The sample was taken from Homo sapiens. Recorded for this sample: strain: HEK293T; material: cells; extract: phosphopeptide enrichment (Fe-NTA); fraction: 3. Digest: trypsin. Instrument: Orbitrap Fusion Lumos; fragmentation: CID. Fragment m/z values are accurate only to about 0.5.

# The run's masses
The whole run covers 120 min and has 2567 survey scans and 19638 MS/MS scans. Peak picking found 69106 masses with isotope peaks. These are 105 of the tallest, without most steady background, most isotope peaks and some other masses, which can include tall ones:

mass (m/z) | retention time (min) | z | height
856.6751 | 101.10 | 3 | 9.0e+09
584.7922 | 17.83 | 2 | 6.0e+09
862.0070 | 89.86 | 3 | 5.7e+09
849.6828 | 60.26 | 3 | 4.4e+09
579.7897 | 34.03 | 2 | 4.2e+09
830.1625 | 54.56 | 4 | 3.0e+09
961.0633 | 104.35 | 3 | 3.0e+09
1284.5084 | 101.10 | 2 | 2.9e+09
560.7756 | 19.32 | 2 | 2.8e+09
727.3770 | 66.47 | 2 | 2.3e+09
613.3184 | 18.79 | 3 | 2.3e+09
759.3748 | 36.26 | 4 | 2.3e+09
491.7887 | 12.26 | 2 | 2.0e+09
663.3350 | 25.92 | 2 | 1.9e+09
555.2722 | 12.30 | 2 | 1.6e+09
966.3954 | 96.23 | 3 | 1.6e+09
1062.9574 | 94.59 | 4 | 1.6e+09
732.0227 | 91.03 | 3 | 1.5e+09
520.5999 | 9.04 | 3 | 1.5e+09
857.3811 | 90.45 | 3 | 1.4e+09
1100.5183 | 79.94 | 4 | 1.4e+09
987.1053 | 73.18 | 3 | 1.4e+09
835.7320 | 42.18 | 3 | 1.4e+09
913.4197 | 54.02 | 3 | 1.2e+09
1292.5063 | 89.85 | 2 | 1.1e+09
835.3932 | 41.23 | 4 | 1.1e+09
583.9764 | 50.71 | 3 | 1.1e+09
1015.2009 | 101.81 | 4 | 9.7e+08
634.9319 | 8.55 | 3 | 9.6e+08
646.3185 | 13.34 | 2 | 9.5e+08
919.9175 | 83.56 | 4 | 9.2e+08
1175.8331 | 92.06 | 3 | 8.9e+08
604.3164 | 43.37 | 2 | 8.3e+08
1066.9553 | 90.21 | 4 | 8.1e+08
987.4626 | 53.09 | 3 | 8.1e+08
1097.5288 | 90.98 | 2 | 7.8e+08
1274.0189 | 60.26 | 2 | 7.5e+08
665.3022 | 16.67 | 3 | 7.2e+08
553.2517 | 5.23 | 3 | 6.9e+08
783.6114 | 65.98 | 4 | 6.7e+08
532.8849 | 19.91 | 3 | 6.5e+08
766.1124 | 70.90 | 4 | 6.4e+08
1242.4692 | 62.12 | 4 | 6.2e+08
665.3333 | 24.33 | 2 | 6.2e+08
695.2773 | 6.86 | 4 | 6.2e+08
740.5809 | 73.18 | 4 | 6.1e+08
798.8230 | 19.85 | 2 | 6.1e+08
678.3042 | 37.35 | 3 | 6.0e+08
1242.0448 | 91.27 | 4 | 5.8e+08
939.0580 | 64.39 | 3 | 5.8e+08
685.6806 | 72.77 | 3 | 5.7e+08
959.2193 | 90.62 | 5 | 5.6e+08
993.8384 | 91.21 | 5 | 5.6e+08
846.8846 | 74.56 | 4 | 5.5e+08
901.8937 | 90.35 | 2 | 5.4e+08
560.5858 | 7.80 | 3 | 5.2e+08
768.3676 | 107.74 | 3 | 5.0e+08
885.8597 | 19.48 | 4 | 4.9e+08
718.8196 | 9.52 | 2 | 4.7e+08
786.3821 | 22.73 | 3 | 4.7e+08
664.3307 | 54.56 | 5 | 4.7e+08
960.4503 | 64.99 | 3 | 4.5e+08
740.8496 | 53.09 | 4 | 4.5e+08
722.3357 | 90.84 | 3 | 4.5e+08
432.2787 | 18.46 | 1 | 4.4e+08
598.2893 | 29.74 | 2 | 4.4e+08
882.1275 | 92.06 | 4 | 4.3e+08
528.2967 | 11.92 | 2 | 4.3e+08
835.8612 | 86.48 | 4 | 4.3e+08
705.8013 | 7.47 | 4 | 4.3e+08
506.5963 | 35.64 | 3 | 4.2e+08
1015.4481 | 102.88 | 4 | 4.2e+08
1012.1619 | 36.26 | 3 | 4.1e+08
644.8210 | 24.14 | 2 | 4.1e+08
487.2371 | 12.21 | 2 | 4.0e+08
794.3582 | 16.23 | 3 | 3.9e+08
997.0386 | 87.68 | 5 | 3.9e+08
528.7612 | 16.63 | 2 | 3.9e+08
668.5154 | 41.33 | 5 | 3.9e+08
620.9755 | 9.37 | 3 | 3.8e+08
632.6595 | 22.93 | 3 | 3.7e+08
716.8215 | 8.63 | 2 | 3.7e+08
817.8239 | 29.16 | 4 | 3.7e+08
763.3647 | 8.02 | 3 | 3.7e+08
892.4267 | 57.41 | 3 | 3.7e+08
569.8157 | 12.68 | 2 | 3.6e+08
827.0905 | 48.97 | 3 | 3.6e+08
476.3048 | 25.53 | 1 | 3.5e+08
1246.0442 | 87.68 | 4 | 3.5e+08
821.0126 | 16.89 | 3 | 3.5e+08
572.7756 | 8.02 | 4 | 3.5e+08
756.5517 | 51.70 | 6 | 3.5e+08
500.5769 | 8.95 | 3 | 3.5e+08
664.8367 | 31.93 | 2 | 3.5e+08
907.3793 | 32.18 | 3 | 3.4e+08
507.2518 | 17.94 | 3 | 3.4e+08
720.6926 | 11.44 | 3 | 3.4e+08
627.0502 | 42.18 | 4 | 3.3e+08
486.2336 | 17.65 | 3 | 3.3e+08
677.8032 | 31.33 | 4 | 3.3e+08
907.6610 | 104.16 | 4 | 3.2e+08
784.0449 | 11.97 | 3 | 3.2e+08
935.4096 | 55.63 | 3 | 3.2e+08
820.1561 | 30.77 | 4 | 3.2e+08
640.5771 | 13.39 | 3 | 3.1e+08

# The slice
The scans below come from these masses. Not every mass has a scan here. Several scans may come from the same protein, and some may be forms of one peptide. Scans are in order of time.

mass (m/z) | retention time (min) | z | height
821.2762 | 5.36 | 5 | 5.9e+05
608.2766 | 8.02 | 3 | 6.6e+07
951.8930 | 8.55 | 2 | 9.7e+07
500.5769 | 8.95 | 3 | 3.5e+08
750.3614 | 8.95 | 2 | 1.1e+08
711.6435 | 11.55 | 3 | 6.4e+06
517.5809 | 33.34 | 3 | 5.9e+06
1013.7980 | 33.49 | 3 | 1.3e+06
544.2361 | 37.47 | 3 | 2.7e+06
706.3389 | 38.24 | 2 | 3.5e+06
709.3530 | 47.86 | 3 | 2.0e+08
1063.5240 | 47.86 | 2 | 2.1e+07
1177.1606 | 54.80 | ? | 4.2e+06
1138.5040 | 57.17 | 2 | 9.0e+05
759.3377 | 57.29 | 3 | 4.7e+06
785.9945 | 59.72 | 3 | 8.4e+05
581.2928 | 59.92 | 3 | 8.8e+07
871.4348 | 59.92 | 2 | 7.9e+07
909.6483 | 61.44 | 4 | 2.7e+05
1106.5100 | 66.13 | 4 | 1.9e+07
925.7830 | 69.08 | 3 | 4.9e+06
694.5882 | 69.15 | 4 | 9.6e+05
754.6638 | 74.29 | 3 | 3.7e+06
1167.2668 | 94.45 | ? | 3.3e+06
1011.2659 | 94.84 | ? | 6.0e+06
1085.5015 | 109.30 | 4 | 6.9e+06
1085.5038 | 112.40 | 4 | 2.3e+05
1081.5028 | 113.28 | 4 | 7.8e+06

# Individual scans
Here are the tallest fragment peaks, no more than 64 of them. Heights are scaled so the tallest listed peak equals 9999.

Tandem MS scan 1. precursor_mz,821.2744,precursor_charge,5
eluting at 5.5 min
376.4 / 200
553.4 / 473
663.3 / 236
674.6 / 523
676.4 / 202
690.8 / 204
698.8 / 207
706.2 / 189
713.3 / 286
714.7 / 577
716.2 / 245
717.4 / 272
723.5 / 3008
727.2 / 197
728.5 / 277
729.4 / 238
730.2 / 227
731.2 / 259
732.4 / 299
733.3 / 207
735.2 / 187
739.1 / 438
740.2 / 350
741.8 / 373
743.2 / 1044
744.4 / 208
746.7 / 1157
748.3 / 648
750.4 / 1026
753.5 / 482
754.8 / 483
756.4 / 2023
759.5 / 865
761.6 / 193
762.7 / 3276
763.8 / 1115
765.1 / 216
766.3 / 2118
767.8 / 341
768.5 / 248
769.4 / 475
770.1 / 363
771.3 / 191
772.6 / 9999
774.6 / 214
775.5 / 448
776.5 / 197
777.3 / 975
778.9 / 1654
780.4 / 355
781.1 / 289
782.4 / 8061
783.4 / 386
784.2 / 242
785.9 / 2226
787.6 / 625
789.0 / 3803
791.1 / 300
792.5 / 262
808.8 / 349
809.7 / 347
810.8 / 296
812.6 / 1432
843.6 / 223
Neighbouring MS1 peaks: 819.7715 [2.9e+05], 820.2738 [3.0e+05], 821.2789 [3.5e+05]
Peak annotations: no assignments
Peptide call: none found

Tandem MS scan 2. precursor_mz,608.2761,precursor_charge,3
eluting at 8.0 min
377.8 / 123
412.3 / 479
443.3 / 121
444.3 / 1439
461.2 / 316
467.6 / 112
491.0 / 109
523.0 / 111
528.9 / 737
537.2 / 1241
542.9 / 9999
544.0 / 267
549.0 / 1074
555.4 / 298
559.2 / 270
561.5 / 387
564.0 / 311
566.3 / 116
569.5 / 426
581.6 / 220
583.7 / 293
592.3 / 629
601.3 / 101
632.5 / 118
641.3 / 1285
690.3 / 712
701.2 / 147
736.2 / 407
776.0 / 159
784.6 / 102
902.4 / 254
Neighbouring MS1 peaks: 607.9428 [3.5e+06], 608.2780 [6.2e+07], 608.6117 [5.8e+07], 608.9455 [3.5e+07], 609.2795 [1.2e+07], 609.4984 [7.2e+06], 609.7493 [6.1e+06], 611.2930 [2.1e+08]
Peak annotations: y4 (555.4), y7 +PSY (902.4), y11++ (690.3), b2 +[+229.1629]-VD (444.3), y4-H2O (537.2), y11-H3PO4++ (641.3), b6-H3PO4++ (412.3)
Peptide call: [+229.1629]-VDGPRS[+79.9663]PSYGRS[+79.9663]R
Estimated confidence: toss-up
Other possibilities: [+229.1629]-VDGPRS[+79.9663]PS[+79.9663]YGRSR - long shot; [+229.1629]-VDGPRS[+79.9663]PSY[+79.9663]GRSR - long shot
Localization is not certain.
From: Serine/arginine-rich splicing factor 1 (SRSF1, Q07955)

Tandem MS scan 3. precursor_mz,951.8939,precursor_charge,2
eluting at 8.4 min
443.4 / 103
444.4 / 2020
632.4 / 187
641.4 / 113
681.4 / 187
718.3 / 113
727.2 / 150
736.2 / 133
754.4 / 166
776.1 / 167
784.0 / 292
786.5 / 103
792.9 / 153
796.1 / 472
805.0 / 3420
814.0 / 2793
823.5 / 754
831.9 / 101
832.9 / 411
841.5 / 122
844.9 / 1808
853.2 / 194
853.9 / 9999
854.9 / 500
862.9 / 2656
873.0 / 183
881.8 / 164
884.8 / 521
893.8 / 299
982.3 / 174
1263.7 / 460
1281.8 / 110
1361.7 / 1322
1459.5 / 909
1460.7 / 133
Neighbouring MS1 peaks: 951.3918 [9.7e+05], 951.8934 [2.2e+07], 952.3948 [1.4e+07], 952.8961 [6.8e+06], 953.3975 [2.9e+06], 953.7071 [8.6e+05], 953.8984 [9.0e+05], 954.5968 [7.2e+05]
Peak annotations: y5 (718.3), y11 (1459.5), b2 +[+229.1629]-VD (444.4), b5 +GPR (754.4), y11-H3PO4 (1361.7), b6-H3PO4 (823.5), y11 M+1 (1460.7)
Peptide call: [+229.1629]-VDGPRS[+79.9663]PS[+79.9663]YGRS[+79.9663]R
Estimated confidence: likely
Other possibilities: [+229.1629]-VDGPRS[+79.9663]PS[+79.9663]Y[+79.9663]GRSR - long shot
Localization is not certain.
From: Serine/arginine-rich splicing factor 1 (SRSF1, Q07955), if the peptide is right

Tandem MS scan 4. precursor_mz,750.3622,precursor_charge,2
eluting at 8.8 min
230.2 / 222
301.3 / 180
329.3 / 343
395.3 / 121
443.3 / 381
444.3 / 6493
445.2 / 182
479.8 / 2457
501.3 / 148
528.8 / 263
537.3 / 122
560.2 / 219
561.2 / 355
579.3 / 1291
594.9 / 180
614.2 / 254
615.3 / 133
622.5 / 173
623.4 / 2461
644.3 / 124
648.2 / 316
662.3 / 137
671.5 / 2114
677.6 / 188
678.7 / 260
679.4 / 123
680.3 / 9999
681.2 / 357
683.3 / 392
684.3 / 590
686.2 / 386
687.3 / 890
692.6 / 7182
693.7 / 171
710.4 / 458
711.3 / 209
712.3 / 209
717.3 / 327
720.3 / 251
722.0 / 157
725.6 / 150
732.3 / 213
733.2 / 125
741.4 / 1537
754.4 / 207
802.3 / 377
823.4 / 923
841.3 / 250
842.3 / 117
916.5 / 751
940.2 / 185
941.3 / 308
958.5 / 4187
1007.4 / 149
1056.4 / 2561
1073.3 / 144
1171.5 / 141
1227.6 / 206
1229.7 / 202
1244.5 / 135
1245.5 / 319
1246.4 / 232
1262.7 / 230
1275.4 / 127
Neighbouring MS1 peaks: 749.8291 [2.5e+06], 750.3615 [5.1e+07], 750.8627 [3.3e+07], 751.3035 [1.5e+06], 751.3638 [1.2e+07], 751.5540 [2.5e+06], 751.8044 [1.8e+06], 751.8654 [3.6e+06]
Peak annotations: y5 (579.3), y9 (1056.4), y9++ (528.8), b1 +[+229.1629]-V (329.3), b2 +D (444.3), b5 +GPR (754.4), y5-H2O (561.2), y6-H3PO4 (648.2), y9-H3PO4 (958.5), y9-H3PO4++ (479.8), b6-H3PO4 (823.4), b10-H3PO4 (1227.6), parent-H2O++ (741.4), b2 M+1 (445.2)
Peptide call: [+229.1629]-VDGPRS[+79.9663]PSYGR
Estimated confidence: very likely
Other possibilities: [+229.1629]-VDGPRSPS[+79.9663]YGR - long shot
Localization is not certain.
From: Serine/arginine-rich splicing factor 1 (SRSF1, Q07955)

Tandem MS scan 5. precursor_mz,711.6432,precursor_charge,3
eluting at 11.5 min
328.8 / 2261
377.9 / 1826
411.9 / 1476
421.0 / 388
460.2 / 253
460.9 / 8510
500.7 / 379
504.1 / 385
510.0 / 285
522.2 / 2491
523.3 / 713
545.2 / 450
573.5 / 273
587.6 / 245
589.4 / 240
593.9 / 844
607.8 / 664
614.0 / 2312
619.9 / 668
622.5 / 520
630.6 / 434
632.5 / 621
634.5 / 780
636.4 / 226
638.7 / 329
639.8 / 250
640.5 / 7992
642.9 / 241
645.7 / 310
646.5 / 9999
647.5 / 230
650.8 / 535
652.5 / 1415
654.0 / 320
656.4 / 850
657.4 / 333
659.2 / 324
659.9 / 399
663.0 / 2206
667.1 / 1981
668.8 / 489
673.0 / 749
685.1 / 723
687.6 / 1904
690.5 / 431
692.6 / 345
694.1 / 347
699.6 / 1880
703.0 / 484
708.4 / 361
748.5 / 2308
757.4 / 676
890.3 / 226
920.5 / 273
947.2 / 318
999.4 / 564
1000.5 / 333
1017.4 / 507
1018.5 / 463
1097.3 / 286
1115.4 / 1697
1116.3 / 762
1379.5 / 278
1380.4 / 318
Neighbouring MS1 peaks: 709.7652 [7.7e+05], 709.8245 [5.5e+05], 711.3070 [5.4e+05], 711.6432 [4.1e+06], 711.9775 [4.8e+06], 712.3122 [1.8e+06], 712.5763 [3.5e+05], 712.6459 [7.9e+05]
Peak annotations: y4 (522.2), y8 (890.3), y9 +G (947.2), y13 (1379.5), y13++ (690.5), b2++ +[+229.1629]-K[+229.1629]S[+79.9663] (377.9), b6++ (593.9), b7++ +G (622.5), b8++ +G (650.8), b2-H3PO4 (656.4), b2-H3PO4++ (328.8), b7-H3PO4++ (573.5), b9-H3PO4++ (630.6), b11-H3PO4++ (757.4), b4-H3PO4++ or y10-H3PO4++ (460.9), y11 or b5 (1115.4), y4 M+1 (523.3), b2-H3PO4 M+1 (657.4)
Peptide call: [+229.1629]-K[+229.1629]S[+79.9663]PS[+79.9663]PAGGGSS[+79.9663]PYSR
Estimated confidence: very likely
Other possibilities: [+229.1629]-K[+229.1629]S[+79.9663]PS[+79.9663]PAGGGS[+79.9663]SPYSR - long shot
Localization is not certain.
From: Cyclin-dependent kinase 13 (CDK13, Q14004)

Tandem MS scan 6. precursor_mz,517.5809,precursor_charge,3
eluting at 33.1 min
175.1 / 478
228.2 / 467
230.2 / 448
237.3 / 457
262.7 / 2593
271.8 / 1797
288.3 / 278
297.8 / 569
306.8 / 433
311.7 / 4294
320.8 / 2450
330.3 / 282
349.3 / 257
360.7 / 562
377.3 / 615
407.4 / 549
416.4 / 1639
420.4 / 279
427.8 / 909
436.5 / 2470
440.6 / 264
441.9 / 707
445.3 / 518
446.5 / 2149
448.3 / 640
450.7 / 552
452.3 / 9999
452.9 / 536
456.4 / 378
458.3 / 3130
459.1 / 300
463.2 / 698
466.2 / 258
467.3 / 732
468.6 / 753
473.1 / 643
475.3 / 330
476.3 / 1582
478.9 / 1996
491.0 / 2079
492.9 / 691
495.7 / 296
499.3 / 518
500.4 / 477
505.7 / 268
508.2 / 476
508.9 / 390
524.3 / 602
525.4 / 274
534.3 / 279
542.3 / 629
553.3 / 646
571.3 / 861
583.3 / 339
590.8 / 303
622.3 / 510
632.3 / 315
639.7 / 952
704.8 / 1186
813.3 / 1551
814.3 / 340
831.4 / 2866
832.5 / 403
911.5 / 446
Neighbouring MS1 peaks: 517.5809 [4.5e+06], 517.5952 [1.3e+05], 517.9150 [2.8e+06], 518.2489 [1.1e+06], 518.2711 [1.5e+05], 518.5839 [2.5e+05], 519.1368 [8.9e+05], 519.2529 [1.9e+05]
Peak annotations: y1 +R (175.1), y5 (571.3), y7 +PY (831.4), y7++ (416.4), b2 +[+229.1629]-S[+79.9663]R (553.3), b8++ (632.3), b2-H3PO4++ (228.2), b3-H3PO4 (622.3), b3-H3PO4++ (311.7), b5-H3PO4++ (441.9), b9-H3PO4++ (639.7), b5++ or y8-H2O++ (491.0), y7 M+1 (832.5)
Peptide call: [+229.1629]-S[+79.9663]RS[+79.9663]PYSPVLR
Estimated confidence: likely
Other possibilities: [+229.1629]-SRS[+79.9663]PYS[+79.9663]PVLR - long shot; [+229.1629]-SRS[+79.9663]PY[+79.9663]SPVLR - long shot
Localization is not certain.
From: Cyclin-dependent kinase 13 (CDK13, Q14004)

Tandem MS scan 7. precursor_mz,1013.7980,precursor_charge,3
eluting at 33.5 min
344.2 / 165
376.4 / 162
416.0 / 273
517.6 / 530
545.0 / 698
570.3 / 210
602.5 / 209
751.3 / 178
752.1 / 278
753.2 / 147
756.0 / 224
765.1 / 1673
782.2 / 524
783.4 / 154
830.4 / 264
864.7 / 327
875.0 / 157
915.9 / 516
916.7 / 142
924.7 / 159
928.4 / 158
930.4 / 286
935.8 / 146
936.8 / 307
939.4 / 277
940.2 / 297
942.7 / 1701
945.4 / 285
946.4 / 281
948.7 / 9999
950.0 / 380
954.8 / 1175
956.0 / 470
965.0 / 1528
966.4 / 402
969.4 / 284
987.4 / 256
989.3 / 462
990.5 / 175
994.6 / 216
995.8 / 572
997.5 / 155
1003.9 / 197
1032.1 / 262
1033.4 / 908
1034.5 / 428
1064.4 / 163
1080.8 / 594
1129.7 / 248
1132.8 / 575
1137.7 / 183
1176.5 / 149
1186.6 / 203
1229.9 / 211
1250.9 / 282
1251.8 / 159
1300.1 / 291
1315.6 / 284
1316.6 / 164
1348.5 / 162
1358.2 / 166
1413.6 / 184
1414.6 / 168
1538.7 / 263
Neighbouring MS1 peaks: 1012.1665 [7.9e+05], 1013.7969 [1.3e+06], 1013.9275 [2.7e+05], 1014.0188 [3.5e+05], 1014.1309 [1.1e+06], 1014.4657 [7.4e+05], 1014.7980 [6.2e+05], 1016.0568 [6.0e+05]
Peak annotations: y3 +PK[+229.1629]K[+229.1629] (830.4), y3++ (416.0), y5++ +EE (545.0), y6++ +D (602.5), y9++ +PVE (765.1), y14++ (1129.7), b3 +[+229.1629]-NPE (570.3), b5 +PD (782.2), y4-NH3 (942.7), y14-H3PO4++ (1080.8), b7-H3PO4 (966.4), b10-H3PO4 (1413.6), b5 M+1 (783.4), b10-H3PO4 M+1 (1414.6)
Peptide call: [+229.1629]-NPEPDS[+79.9663]DEHT[+79.9663]PVEDEEPK[+229.1629]K[+229.1629]
Estimated confidence: near certain
From: NF-kappa-B-activating protein (NKAP, Q8N5F7)

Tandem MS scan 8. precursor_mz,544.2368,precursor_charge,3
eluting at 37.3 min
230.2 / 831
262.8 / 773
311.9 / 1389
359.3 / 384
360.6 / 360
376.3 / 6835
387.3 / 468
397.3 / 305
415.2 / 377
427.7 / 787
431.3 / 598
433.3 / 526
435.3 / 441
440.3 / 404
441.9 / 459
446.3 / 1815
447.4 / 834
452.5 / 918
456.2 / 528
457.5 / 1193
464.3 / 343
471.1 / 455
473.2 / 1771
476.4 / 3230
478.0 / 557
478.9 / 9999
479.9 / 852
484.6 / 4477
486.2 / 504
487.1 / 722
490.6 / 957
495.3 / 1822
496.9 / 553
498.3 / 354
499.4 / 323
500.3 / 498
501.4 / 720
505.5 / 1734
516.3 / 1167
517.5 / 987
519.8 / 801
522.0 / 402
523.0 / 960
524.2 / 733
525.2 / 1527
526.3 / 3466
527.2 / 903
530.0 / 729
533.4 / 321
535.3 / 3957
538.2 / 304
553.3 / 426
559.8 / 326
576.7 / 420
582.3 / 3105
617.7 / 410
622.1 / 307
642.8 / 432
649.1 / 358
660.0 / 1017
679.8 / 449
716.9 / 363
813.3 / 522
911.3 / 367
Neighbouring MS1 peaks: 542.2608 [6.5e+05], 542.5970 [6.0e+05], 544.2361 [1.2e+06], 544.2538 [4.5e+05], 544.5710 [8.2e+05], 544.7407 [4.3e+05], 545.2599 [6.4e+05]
Peak annotations: y3 +VLR (387.3), y4 +P (484.6), y7 +PYS[+79.9663] (911.3), y7++ (456.2), b1 +[+229.1629]-S[+79.9663] (397.3), b2-H2O (535.3), b3-H3PO4++ (311.9), b5-H3PO4++ (441.9), b9-H3PO4++ (679.8), b5++ or y8-H3PO4++ (490.6), a2 or b6-H3PO4++ (525.2)
Peptide call: [+229.1629]-S[+79.9663]RS[+79.9663]PYS[+79.9663]PVLR
Estimated confidence: very likely
From: Cyclin-dependent kinase 13 (CDK13, Q14004)

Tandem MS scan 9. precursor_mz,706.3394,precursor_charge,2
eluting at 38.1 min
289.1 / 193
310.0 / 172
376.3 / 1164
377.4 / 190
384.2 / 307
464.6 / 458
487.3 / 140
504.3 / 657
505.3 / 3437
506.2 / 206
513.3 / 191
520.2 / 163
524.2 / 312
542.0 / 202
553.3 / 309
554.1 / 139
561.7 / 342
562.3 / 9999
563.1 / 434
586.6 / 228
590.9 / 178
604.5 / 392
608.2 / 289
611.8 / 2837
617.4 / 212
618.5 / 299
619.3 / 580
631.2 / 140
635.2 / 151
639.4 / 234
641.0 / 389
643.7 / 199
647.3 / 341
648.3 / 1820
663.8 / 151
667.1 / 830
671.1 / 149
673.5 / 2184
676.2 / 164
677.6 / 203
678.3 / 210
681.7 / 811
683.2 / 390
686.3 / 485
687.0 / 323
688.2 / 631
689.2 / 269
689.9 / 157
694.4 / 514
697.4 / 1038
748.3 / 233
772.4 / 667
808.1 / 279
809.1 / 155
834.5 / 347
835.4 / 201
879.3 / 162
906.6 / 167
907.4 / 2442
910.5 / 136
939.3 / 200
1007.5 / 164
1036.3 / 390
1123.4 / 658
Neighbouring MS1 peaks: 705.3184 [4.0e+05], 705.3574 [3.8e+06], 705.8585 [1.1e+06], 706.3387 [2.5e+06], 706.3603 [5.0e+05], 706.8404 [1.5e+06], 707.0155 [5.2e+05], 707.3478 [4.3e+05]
Peak annotations: y1 +K[+229.1629] (376.3), y2 +E (505.3), y3 +V (604.5), y5 +PA (772.4), y6 +S[+79.9663] (939.3), y8 +PS (1123.4), y8++ (562.3), y9++ +V (611.8), b7 (808.1), b8 +V (907.4), b9 +E (1036.3), b5-H3PO4 (542.0), b6-H3PO4 (639.4), parent-H2O++ (697.4), y1 M+1 (377.4), y2 M+1 (506.2)
Peptide call: [+42.0106]-M[+15.9949]VPSS[+79.9663]PAVEK[+229.1629]
Estimated confidence: very likely
Other possibilities: [+42.0106]-M[+15.9949]VPS[+79.9663]SPAVEK[+229.1629] - long shot
Localization is not certain.
From: Reduced folate transporter (SLC19A1, P41440)

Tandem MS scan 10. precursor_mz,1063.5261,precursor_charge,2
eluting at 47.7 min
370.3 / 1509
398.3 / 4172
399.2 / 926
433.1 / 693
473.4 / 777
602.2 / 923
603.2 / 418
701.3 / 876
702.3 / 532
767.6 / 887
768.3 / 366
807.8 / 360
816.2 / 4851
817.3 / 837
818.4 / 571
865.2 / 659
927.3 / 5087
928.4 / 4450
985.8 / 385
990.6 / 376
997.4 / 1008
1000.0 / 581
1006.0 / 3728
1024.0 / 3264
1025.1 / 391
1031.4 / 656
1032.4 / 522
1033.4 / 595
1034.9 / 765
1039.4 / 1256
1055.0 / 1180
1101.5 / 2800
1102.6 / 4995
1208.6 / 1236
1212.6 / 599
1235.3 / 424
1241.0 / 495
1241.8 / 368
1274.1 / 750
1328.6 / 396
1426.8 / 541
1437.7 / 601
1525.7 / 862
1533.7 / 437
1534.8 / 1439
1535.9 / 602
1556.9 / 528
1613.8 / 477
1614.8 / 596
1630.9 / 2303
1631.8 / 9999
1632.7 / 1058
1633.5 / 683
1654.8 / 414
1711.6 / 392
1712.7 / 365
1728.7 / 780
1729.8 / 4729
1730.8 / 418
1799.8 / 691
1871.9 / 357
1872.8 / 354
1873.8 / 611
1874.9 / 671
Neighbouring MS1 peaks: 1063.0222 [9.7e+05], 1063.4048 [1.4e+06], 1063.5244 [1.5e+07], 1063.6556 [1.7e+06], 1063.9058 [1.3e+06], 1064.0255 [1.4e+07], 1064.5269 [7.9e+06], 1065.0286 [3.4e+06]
Peak annotations: y4 (473.4), y5 +E (602.2), y6 +V (701.3), y8 +PE (927.3), y12 (1437.7), y13 +P (1534.8), y14 +P (1631.8), y15 +P (1728.7), y16 +A (1799.8), b2 +[+229.1629]-PA (398.3), y14-H3PO4 (1533.7), y14-H2O (1613.8), y14-NH3 (1614.8), y15-H3PO4 (1630.9), y15-NH3 (1711.6), b9-H3PO4 (1101.5), b12-H3PO4 (1426.8), a2 (370.3), y14-H3PO4++ or y13++ (767.6), y14++ or y15-H3PO4++ (816.2), b2 M+1 (399.2), y5 M+1 (603.2), y13 M+1 (1535.9), y14 M+1 (1632.7), y15-NH3 M+1 (1712.7)
Peptide call: [+229.1629]-PAPPPQSQS[+79.9663]PEVEQLGR
Estimated confidence: very likely
From: Nuclear pore complex protein Nup98-Nup96 (NUP98, P52948)

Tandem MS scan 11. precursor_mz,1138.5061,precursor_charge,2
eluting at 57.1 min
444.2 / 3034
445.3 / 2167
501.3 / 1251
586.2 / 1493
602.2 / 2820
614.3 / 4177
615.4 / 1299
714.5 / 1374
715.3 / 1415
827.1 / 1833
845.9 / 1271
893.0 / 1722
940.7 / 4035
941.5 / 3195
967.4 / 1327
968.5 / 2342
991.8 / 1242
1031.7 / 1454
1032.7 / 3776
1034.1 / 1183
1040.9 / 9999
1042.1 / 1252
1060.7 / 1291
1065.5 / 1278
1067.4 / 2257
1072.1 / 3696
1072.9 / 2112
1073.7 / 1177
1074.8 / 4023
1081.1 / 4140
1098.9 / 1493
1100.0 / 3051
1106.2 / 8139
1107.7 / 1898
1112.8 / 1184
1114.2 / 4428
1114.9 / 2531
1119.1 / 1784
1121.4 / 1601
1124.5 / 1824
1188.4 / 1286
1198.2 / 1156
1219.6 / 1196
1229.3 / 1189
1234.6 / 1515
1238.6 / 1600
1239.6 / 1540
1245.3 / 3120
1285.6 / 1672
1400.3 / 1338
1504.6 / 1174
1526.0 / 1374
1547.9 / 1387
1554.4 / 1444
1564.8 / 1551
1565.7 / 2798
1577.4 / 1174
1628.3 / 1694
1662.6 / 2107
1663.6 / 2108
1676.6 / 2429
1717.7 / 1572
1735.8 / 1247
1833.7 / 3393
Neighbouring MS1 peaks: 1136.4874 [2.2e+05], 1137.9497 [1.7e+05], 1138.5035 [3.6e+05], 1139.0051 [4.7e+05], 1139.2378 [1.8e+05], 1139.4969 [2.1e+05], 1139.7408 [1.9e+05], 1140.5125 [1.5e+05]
Peak annotations: y6 (967.4), y11 (1565.7), y12 +P (1662.6), b2 +[+229.1629]-VD (444.2), b3 +G (501.3), b4 +I (614.3), b7 +PND (940.7), b8 +S[+79.9663] (1107.7), y7-NH3 (1065.5), y9-H3PO4 (1238.6), y12-H3PO4 (1564.8), a4 (586.2), b4 M+1 (615.4), y9-H3PO4 M+1 (1239.6), y12 M+1 (1663.6)
Peptide call: [+229.1629]-VDGIPNDS[+79.9663]SDSEMEDK[+229.1629]
Estimated confidence: toss-up
Other possibilities: [+229.1629]-VDGIPNDSS[+79.9663]DSEMEDK[+229.1629] - long shot; [+229.1629]-VDGIPNDSSDS[+79.9663]EMEDK[+229.1629] - long shot
Localization is not certain.
From: 3'-5' RNA helicase YTHDC2 (YTHDC2, Q9H6S0)

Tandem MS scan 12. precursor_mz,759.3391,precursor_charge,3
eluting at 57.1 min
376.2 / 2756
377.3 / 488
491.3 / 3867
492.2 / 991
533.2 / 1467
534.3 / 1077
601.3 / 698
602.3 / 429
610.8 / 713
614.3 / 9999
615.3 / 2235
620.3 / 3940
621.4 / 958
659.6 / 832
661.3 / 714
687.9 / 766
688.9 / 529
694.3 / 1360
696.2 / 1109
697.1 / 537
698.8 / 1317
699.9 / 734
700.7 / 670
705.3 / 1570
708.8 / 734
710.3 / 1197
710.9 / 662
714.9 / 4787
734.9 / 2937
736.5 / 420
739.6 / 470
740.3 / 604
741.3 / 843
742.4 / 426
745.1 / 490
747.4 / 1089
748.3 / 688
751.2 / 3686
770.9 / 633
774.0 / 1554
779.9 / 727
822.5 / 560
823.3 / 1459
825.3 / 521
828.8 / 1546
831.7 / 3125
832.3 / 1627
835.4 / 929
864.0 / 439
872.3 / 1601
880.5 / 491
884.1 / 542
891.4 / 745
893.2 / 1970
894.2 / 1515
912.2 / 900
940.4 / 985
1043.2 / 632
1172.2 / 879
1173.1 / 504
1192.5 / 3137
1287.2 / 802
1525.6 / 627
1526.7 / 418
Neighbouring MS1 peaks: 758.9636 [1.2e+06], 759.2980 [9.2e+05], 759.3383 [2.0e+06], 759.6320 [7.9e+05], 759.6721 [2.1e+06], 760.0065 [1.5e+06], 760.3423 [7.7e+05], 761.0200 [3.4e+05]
Peak annotations: y1 +K[+229.1629] (376.2), y2 +D (491.3), y3 +E (620.3), y4 +M (751.2), y5 +E (880.5), y12++ (831.7), b4 (614.3), b6 +PN (825.3), b7 +D (940.4), b11++ (698.8), b12 +E (1525.6), b13++ +M (828.8), b14++ +E (893.2), b5-NH3 (694.3), b13-H3PO4++ (779.9), y1 M+1 (377.3), y2 M+1 (492.2), y3 M+1 (621.4), b12 M+1 (1526.7)
Peptide call: [+229.1629]-VDGIPNDSSDS[+79.9663]EMEDK[+229.1629]
Estimated confidence: toss-up
Other possibilities: [+229.1629]-VDGIPNDS[+79.9663]SDSEMEDK[+229.1629] - long shot; [+229.1629]-VDGIPNDSS[+79.9663]DSEMEDK[+229.1629] - long shot
Localization is not certain.
From: 3'-5' RNA helicase YTHDC2 (YTHDC2, Q9H6S0)

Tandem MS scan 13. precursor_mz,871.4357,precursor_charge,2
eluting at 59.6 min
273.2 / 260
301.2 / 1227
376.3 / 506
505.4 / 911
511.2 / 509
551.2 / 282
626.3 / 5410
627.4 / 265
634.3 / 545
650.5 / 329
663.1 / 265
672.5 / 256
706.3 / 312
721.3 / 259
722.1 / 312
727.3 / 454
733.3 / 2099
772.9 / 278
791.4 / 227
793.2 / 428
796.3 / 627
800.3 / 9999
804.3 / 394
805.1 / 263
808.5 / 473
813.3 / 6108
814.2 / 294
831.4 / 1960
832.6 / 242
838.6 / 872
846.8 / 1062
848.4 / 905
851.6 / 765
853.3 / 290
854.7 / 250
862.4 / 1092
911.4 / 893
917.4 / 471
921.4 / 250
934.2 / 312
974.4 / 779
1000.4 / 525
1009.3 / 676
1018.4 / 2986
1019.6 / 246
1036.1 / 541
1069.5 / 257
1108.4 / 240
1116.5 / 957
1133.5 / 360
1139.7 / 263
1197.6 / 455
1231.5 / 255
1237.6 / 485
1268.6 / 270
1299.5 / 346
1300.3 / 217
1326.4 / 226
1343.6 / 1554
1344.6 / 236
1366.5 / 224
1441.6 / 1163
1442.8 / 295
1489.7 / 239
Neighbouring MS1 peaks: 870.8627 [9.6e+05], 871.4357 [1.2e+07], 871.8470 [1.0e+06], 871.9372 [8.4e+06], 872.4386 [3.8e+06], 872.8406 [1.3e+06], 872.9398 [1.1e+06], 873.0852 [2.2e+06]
Peak annotations: y1 +K[+229.1629] (376.3), y2 +E (505.4), y3 +E (634.3), y4 +V (733.3), y5 +D (848.4), y7 +TS[+79.9663] (1116.5), y8 +D (1231.5), y10 +PI (1441.6), y10++ (721.3), b1 +[+229.1629]-A (301.2), b3 +PI (511.2), b4 +D (626.3), b5 +T (727.3), b7 +S[+79.9663]D (1009.3), b8 +V (1108.4), b9 +E (1237.6), b10 +E (1366.5), y5-NH3 (831.4), y6-H3PO4 (917.4), y7-H3PO4 (1018.4), y8-H3PO4 (1133.5), y10-H3PO4 (1343.6), b6-H3PO4 (796.3), b7-H3PO4 (911.4), b9-H3PO4 (1139.7), b10-H3PO4 (1268.6), a1 (273.2), parent-H2O++ (862.4), b4 M+1 (627.4), y7-H3PO4 M+1 (1019.6), y10 M+1 (1442.8)
Peptide call: [+229.1629]-APIDTS[+79.9663]DVEEK[+229.1629]
Estimated confidence: near certain
From: Exosome complex component RRP45 (EXOSC9, Q06265)

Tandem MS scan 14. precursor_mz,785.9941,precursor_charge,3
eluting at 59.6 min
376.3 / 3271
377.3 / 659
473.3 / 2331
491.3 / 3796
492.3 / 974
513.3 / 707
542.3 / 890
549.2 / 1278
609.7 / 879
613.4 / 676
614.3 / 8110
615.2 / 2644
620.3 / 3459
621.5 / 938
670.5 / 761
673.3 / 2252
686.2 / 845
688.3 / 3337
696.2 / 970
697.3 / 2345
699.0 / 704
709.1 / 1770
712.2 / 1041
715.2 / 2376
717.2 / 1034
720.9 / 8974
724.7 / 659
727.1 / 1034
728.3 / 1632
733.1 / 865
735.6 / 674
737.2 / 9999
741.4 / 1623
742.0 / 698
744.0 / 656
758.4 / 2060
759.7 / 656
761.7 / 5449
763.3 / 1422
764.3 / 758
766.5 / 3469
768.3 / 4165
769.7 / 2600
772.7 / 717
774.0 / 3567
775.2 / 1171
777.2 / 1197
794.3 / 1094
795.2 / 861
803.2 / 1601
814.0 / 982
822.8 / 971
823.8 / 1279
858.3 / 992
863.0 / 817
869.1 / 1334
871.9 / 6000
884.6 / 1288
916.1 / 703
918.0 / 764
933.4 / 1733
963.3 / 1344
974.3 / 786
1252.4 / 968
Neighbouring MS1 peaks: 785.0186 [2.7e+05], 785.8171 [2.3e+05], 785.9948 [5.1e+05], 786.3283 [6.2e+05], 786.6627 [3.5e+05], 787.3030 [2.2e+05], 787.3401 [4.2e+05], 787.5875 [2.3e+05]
Peak annotations: y1 +K[+229.1629] (376.3), y2 +D (491.3), y3 +E (620.3), y9++ (709.1), y10++ +D (766.5), y11++ +N (823.8), y12++ +P (871.9), b4 (614.3), b12++ (803.2), b13++ +M (869.1), b14++ +E (933.4), y12-H2O++ (863.0), b12-H2O++ (794.3), b14-H3PO4++ (884.6), a3 or y2-H2O (473.3), y1 M+1 (377.3), y2 M+1 (492.3), b4 M+1 (615.2), y3 M+1 (621.5)
Peptide call: [+229.1629]-VDGIPNDS[+79.9663]SDS[+79.9663]EMEDK[+229.1629]
Estimated confidence: toss-up
Other possibilities: [+229.1629]-VDGIPNDSS[+79.9663]DS[+79.9663]EMEDK[+229.1629] - long shot; [+229.1629]-VDGIPNDS[+79.9663]S[+79.9663]DSEMEDK[+229.1629] - long shot
Localization is not certain.
From: 3'-5' RNA helicase YTHDC2 (YTHDC2, Q9H6S0)

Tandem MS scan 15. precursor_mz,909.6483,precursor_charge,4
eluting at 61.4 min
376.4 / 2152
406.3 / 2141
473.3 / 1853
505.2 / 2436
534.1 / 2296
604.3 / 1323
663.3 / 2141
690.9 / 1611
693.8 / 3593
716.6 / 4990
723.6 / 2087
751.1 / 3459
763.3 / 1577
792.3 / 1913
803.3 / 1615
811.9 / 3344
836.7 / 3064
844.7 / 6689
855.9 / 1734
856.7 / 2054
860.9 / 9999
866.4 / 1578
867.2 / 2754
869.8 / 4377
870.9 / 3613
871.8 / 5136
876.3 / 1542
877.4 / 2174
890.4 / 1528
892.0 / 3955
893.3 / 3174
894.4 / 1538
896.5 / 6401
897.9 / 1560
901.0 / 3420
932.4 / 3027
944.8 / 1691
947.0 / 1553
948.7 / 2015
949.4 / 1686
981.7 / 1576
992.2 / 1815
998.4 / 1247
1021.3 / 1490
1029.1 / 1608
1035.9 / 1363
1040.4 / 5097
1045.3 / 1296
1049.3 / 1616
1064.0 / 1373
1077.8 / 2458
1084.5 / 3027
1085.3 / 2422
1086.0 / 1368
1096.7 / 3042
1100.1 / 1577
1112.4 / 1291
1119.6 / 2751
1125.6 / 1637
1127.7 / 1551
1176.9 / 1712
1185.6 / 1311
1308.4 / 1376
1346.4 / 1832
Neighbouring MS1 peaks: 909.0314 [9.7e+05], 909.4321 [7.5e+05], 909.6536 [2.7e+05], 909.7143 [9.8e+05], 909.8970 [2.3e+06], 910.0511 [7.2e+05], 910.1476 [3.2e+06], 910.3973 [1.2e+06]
Peak annotations: y4 (406.3), y5 +Q (534.1), y6 +E (663.3), y7 +E (792.3), y8 +T (893.3), y9 +Q (1021.3), b11++ (716.6), b17++ (1049.3), b18++ +A (1084.5), b23++ (1308.4), y8-NH3 (876.3), b12-H3PO4++ (751.1), y8 M+1 (894.4)
Peptide call: [+229.1629]-AAFTT[+79.9663]PDHAPLS[+79.9663]PQSSVASSGSEQTEEQGSSR
Estimated confidence: long shot
Other possibilities: [+229.1629]-AAFTT[+79.9663]PDHAPLSPQSS[+79.9663]VASSGSEQTEEQGSSR - long shot; [+229.1629]-AAFTT[+79.9663]PDHAPLSPQS[+79.9663]SVASSGSEQTEEQGSSR - long shot; [+229.1629]-AAFT[+79.9663]TPDHAPLS[+79.9663]PQSSVASSGSEQTEEQGSSR - long shot
Localization is not certain.
From: Protein Smaug homolog 2 (SAMD4B, Q5PRF9), if the peptide is right

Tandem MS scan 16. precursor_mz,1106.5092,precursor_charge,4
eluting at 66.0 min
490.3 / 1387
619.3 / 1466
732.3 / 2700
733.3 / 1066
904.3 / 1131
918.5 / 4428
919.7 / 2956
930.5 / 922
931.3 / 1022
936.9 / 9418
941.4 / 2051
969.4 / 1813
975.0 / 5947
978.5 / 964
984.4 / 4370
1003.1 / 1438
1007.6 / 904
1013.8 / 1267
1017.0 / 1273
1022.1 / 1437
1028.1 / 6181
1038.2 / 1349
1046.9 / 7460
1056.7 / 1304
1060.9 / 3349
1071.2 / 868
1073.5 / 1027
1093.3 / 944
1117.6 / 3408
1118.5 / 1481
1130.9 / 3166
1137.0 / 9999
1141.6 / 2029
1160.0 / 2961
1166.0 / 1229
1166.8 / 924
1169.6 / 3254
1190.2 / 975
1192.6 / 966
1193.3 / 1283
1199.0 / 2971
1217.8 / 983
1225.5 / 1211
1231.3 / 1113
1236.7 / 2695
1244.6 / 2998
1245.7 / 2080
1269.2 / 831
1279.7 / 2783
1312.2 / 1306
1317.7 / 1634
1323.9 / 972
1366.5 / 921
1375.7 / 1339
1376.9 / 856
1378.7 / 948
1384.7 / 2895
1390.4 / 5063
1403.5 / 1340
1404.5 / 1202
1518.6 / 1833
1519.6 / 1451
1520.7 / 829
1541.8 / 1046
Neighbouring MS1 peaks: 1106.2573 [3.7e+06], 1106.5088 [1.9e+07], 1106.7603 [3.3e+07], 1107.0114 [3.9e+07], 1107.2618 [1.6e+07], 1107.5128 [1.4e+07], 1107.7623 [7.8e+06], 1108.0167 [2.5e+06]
Peak annotations: y2 +NK[+229.1629] (490.3), y3 +E (619.3), y4 +L (732.3), y6 +SV (918.5), y9 +PND (1244.6), y10 +M (1375.7), y14++ (1046.9), y18+++ (936.9), y19+++ +D (975.0), b6 (904.3), b20+++ (1017.0), b23+++ +MPN (1130.9), b24+++ +D (1169.6), b28+++ (1312.2), b11-H3PO4 (1403.5), b12-H3PO4 (1518.6), b14-H3PO4++ (1003.1), b16-H3PO4++ (1117.6), b20-H3PO4+++ (984.4), b21-H3PO4+++ (1028.1), y4 M+1 (733.3), y9 M+1 (1245.7), y10 M+1 (1376.9), b12-H3PO4 M+1 (1519.6)
Peptide call: [+229.1629]-EGEETEGS[+79.9663]EEDDK[+229.1629]ENDK[+229.1629]TEEMPNDSVLENK[+229.1629]
Estimated confidence: likely
Other possibilities: [+229.1629]-EGEET[+79.9663]EGSEEDDK[+229.1629]ENDK[+229.1629]TEEMPNDSVLENK[+229.1629] - long shot
Localization is not certain.
From: Nuclear autoantigenic sperm protein (NASP, P49321)

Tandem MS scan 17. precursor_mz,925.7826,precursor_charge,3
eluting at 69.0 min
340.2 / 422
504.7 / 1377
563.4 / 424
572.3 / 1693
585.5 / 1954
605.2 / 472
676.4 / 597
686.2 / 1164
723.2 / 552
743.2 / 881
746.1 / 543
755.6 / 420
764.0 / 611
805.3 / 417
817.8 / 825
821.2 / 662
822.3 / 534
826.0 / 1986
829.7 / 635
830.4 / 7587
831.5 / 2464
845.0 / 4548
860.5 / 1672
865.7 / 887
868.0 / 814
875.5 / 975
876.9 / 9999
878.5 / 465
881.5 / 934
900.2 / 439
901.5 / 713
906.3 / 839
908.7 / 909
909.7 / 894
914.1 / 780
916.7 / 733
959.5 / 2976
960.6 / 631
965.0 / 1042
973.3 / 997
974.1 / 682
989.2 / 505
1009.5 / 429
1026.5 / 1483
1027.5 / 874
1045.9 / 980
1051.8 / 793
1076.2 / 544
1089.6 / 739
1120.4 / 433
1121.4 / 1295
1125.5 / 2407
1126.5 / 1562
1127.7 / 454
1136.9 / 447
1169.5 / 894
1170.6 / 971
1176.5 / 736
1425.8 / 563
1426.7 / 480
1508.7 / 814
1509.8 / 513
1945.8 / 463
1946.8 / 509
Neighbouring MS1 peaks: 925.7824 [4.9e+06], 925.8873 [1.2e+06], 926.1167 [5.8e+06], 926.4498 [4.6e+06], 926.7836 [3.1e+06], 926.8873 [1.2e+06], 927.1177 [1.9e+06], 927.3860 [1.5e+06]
Peak annotations: y5 (605.2), y7 +PQ (830.4), y8 +E (959.5), y10 +PI (1169.5), y10++ (585.5), y14++ (826.0), y15++ +V (875.5), y19++ (1045.9), b4 (572.3), b5 +N (686.2), b9 (1026.5), b10 +V (1125.5), b13 +GDQ (1425.8), b16++ +T[+79.9663]PI (908.7), b17 +E (1945.8), b9-NH3 (1009.5), b14-H3PO4 (1508.7), b17++ or b18-H3PO4++ (973.3), y7 M+1 (831.5), y8 M+1 (960.6), b9 M+1 (1027.5), b10 M+1 (1126.5), b13 M+1 (1426.7), b14-H3PO4 M+1 (1509.8), b17 M+1 (1946.8)
Peptide call: [+229.1629]-DGAVNGPSVVGDQT[+79.9663]PIEPQTSIER
Estimated confidence: very likely
From: Nuclear autoantigenic sperm protein (NASP, P49321)

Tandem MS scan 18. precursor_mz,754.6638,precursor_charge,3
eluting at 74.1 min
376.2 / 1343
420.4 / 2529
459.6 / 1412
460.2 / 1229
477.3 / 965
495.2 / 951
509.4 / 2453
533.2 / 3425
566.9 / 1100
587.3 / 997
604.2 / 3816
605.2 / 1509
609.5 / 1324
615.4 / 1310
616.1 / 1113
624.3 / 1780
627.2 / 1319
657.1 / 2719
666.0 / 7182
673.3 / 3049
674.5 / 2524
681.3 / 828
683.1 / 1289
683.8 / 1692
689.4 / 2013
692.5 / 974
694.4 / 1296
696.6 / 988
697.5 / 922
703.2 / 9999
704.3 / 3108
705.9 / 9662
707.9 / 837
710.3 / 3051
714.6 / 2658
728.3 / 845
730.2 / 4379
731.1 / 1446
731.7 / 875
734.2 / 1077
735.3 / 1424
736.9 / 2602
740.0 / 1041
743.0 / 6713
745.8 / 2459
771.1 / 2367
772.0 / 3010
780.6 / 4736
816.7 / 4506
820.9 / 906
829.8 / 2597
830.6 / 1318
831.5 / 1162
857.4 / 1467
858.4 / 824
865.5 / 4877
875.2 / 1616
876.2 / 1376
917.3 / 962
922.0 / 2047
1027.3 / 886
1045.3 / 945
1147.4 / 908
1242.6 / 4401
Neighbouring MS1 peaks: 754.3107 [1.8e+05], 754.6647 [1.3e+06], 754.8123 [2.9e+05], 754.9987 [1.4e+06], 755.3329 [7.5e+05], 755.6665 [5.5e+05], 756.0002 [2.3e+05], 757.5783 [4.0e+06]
Peak annotations: y4 (533.2), y5 +A (604.2), y6 +V (703.2), y8 +TI (917.3), y10 +DD (1147.4), b4 (735.3), b8++ (616.1), b9++ +D (673.3), b11++ +TI (780.6), b12++ +V (829.8), b13++ +A (865.5), b14++ +L (922.0), y5-NH3 (587.3), b5-H3PO4++ (376.2), b7-H3PO4++ (509.4), b8-H3PO4++ (566.9), y8++ or b6-H3PO4++ (459.6), y7 or b13-H3PO4++ (816.7), y5 M+1 (605.2), y6 M+1 (704.3)
Peptide call: [+229.1629]-HS[+79.9663]NSNS[+79.9663]VDDTIVALNMR
Estimated confidence: toss-up
Other possibilities: [+229.1629]-HSNS[+79.9663]NS[+79.9663]VDDTIVALNMR - long shot
Localization is not certain.
From: Nuclear pore complex protein Nup98-Nup96 (NUP98, P52948)

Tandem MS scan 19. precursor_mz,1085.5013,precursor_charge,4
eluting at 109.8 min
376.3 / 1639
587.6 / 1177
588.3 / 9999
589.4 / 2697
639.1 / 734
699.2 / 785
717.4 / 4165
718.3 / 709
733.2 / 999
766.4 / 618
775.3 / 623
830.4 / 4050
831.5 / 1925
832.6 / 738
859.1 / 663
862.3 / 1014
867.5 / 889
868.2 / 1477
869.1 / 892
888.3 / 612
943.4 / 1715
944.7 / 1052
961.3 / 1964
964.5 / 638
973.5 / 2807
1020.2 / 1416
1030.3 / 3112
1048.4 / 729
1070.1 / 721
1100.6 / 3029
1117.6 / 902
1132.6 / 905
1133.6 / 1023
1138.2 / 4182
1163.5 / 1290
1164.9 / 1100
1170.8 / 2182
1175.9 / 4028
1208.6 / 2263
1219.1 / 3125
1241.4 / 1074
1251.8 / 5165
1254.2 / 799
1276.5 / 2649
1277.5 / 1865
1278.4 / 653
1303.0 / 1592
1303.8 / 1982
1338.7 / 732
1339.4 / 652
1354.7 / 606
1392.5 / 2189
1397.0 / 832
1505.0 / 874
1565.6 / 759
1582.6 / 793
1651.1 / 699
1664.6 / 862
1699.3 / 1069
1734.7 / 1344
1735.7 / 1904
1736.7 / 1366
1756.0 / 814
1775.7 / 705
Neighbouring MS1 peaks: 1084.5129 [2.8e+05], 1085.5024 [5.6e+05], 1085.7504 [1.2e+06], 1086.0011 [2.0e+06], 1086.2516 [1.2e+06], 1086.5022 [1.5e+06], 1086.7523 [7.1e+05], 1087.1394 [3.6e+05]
Peak annotations: y1 +K[+229.1629] (376.3), y3 +PD (588.3), y4 +E (717.4), y5 +L (830.4), y6 +I (943.4), y19++ (1303.0), y20++ +A (1338.7), b5 (733.2), b6 +E (862.3), b7 +V (961.3), b8 +S (1048.4), b9 +D (1163.5), b10 +I (1276.5), b15 (1734.7), y4-H2O (699.2), y19-H3PO4++ (1254.2), a12 (1392.5), y3 M+1 (589.4), y4 M+1 (718.3), y5 M+1 (831.5), b10 M+1 (1277.5)
Peptide call: [+229.1629]-MDTGVEVSDIGSQDAPIILS[+79.9663]DS[+79.9663]EEEEM[+15.9949]IILEPDK[+229.1629]
Estimated confidence: very likely
From: Exosome complex component RRP45 (EXOSC9, Q06265)

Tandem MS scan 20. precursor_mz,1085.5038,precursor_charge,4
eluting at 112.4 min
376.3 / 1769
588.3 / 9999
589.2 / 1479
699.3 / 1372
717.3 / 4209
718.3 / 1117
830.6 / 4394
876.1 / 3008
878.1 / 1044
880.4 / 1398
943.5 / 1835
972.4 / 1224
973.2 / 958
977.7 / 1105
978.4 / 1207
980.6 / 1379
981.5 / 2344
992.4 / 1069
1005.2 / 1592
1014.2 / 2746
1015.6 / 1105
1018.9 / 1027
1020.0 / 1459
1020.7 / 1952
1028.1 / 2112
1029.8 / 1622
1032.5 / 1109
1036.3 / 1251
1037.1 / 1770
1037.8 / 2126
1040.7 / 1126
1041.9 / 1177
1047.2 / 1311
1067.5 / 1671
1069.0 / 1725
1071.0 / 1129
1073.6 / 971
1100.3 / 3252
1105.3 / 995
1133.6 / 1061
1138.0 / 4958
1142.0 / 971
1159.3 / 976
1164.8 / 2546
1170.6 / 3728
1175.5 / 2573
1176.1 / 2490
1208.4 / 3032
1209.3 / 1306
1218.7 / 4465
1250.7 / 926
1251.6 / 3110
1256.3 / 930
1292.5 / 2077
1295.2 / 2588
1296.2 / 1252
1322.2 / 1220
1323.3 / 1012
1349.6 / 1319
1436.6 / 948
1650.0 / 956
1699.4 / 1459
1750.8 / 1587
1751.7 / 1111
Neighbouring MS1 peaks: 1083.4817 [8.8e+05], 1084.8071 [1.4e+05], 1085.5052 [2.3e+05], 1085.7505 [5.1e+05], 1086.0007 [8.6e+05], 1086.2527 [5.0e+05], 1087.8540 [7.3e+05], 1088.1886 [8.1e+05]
The same precursor as scan 19, but 3 min later. A modification may sit on another residue here, which would move the fragments between the two sites. The peaks in common include that scan's y1, y3, y4, y5 and y6.
Peak annotations: y1 +K[+229.1629] (376.3), y3 +PD (588.3), y4 +E (717.3), y5 +L (830.6), y6 +I (943.5), y16++ (1133.6), y19++ +PII (1295.2), b10 (1292.5), b11 +G (1349.6), b12 +S (1436.6), b15 +QDA (1750.8), b15++ (876.1), b17++ +PI (981.5), y4-H2O (699.3), y8-NH3 (1170.6), y15-H3PO4++ (1028.1), y3 M+1 (589.2), y4 M+1 (718.3), b15 M+1 (1751.7)
Peptide call: [+229.1629]-M[+15.9949]DTGVEVSDIGSQDAPIILS[+79.9663]DS[+79.9663]EEEEMIILEPDK[+229.1629]
Estimated confidence: very likely
From: Exosome complex component RRP45 (EXOSC9, Q06265)

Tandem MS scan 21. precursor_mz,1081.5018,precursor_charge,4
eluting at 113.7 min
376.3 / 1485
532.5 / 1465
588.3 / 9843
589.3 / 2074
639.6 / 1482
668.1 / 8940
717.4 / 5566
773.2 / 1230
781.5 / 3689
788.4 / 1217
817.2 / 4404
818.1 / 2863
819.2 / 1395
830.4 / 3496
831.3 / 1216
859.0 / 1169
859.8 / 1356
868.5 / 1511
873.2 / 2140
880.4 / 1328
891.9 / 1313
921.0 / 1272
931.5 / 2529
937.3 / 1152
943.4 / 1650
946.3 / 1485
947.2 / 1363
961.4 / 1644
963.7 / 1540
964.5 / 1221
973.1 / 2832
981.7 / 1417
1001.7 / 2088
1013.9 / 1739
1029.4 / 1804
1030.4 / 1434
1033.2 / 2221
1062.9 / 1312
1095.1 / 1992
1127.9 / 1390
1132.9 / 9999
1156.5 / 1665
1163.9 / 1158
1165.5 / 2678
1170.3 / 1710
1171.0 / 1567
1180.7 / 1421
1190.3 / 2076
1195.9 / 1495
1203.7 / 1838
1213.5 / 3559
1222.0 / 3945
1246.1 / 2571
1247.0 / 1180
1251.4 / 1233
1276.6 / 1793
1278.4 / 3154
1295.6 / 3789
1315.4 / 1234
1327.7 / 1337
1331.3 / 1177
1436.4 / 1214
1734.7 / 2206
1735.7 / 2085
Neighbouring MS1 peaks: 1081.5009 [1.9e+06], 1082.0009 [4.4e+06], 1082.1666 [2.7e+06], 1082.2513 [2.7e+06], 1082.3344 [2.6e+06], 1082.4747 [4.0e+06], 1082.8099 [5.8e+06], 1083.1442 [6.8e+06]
Against scan 19, this peptide measures about 16.00 Da lighter. The peaks in common include that scan's b7, b10, b15, y1, y3, y4 and y5.
Peak annotations: y1 +K[+229.1629] (376.3), y3 +PD (588.3), y4 +E (717.4), y5 +L (830.4), y17++ (1190.3), b7 (961.4), b10 +SDI (1276.6), b15 (1734.7), b17++ +PI (973.1), b18++ +I (1029.4), y6 or b7-H2O (943.4), y3 M+1 (589.3), y5 M+1 (831.3), b15 M+1 (1735.7)
Peptide call: [+229.1629]-MDTGVEVSDIGSQDAPIILS[+79.9663]DS[+79.9663]EEEEMIILEPDK[+229.1629]
Estimated confidence: toss-up
Other possibilities: [+229.1629]-MDTGVEVSDIGS[+79.9663]QDAPIILS[+79.9663]DSEEEEMIILEPDK[+229.1629] - long shot; [+229.1629]-MDTGVEVSDIGS[+79.9663]QDAPIILSDS[+79.9663]EEEEMIILEPDK[+229.1629] - long shot
Localization is not certain.
From: Exosome complex component RRP45 (EXOSC9, Q06265)

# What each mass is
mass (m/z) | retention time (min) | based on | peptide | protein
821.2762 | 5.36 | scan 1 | unlabelled | -
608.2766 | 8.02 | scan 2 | [+229.1629]-VDGPRS[+79.9663]PSYGRS[+79.9663]R (site uncertain) | SRSF1
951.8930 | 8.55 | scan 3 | [+229.1629]-VDGPRS[+79.9663]PS[+79.9663]YGRS[+79.9663]R (uncertain) | SRSF1, if the peptide is right
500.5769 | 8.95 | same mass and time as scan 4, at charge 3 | [+229.1629]-VDGPRS[+79.9663]PSYGR (site uncertain) | SRSF1
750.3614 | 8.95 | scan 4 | [+229.1629]-VDGPRS[+79.9663]PSYGR (site uncertain) | SRSF1
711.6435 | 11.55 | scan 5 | [+229.1629]-K[+229.1629]S[+79.9663]PS[+79.9663]PAGGGSS[+79.9663]PYSR (site uncertain) | CDK13
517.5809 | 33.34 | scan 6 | [+229.1629]-S[+79.9663]RS[+79.9663]PYSPVLR (site uncertain) | CDK13
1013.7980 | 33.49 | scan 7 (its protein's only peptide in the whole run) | [+229.1629]-NPEPDS[+79.9663]DEHT[+79.9663]PVEDEEPK[+229.1629]K[+229.1629] | NKAP (rests on one peptide)
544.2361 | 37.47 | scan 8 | [+229.1629]-S[+79.9663]RS[+79.9663]PYS[+79.9663]PVLR | CDK13
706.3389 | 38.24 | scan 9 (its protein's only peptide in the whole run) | [+42.0106]-M[+15.9949]VPSS[+79.9663]PAVEK[+229.1629] (site uncertain) | SLC19A1 (rests on one peptide)
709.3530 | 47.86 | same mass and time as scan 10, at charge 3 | [+229.1629]-PAPPPQSQS[+79.9663]PEVEQLGR | NUP98
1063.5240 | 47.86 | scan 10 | [+229.1629]-PAPPPQSQS[+79.9663]PEVEQLGR | NUP98
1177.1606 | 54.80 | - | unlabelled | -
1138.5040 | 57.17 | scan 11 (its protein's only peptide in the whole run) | [+229.1629]-VDGIPNDS[+79.9663]SDSEMEDK[+229.1629] (site uncertain) | YTHDC2 (rests on one peptide)
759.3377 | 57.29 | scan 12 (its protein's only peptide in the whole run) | [+229.1629]-VDGIPNDSSDS[+79.9663]EMEDK[+229.1629] (site uncertain) | YTHDC2 (rests on one peptide)
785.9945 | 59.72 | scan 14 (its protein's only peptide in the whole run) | [+229.1629]-VDGIPNDS[+79.9663]SDS[+79.9663]EMEDK[+229.1629] (site uncertain) | YTHDC2 (rests on one peptide)
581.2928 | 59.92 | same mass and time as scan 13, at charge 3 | [+229.1629]-APIDTS[+79.9663]DVEEK[+229.1629] | EXOSC9
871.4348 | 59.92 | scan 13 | [+229.1629]-APIDTS[+79.9663]DVEEK[+229.1629] | EXOSC9
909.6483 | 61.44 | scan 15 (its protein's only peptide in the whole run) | [+229.1629]-AAFTT[+79.9663]PDHAPLS[+79.9663]PQSSVASSGSEQTEEQGSSR (only a guess) | SAMD4B, if the peptide is right (rests on one peptide)
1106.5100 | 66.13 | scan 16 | [+229.1629]-EGEETEGS[+79.9663]EEDDK[+229.1629]ENDK[+229.1629]TEEMPNDSVLENK[+229.1629] (site uncertain) | NASP
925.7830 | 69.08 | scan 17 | [+229.1629]-DGAVNGPSVVGDQT[+79.9663]PIEPQTSIER | NASP
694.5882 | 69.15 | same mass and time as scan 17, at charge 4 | [+229.1629]-DGAVNGPSVVGDQT[+79.9663]PIEPQTSIER | NASP
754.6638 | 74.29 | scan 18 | [+229.1629]-HS[+79.9663]NSNS[+79.9663]VDDTIVALNMR (site uncertain) | NUP98
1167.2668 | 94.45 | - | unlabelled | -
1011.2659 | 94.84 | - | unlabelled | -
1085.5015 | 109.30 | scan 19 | [+229.1629]-MDTGVEVSDIGSQDAPIILS[+79.9663]DS[+79.9663]EEEEM[+15.9949]IILEPDK[+229.1629] | EXOSC9
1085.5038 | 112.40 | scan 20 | [+229.1629]-M[+15.9949]DTGVEVSDIGSQDAPIILS[+79.9663]DS[+79.9663]EEEEMIILEPDK[+229.1629] | EXOSC9
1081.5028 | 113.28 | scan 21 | [+229.1629]-MDTGVEVSDIGSQDAPIILS[+79.9663]DS[+79.9663]EEEEMIILEPDK[+229.1629] (site uncertain) | EXOSC9

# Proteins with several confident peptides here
- Scans 2 and 4: 2 peptides of Serine/arginine-rich splicing factor 1 (SRSF1, Q07955). These scans cover residues 194-206 of its 248 residues. Scan 3 may belong here too.
- Scans 5, 6 and 8: 2 peptides of Cyclin-dependent kinase 13 (CDK13, Q14004). These scans cover residues 339-353 and 395-404 of its 1512 residues.
- Scans 10 and 18: 2 peptides of Nuclear pore complex protein Nup98-Nup96 (NUP98, P52948). These scans cover residues 678-694 and 926-942 of its 1817 residues.
- Scans 13, 19, 20 and 21: 2 peptides of Exosome complex component RRP45 (EXOSC9, Q06265). These scans cover residues 301-311 and 373-406 of its 439 residues.
- Scans 16 and 17: 2 peptides of Nuclear autoantigenic sperm protein (NASP, P49321). These scans cover residues 377-400 and 473-502 of its 788 residues.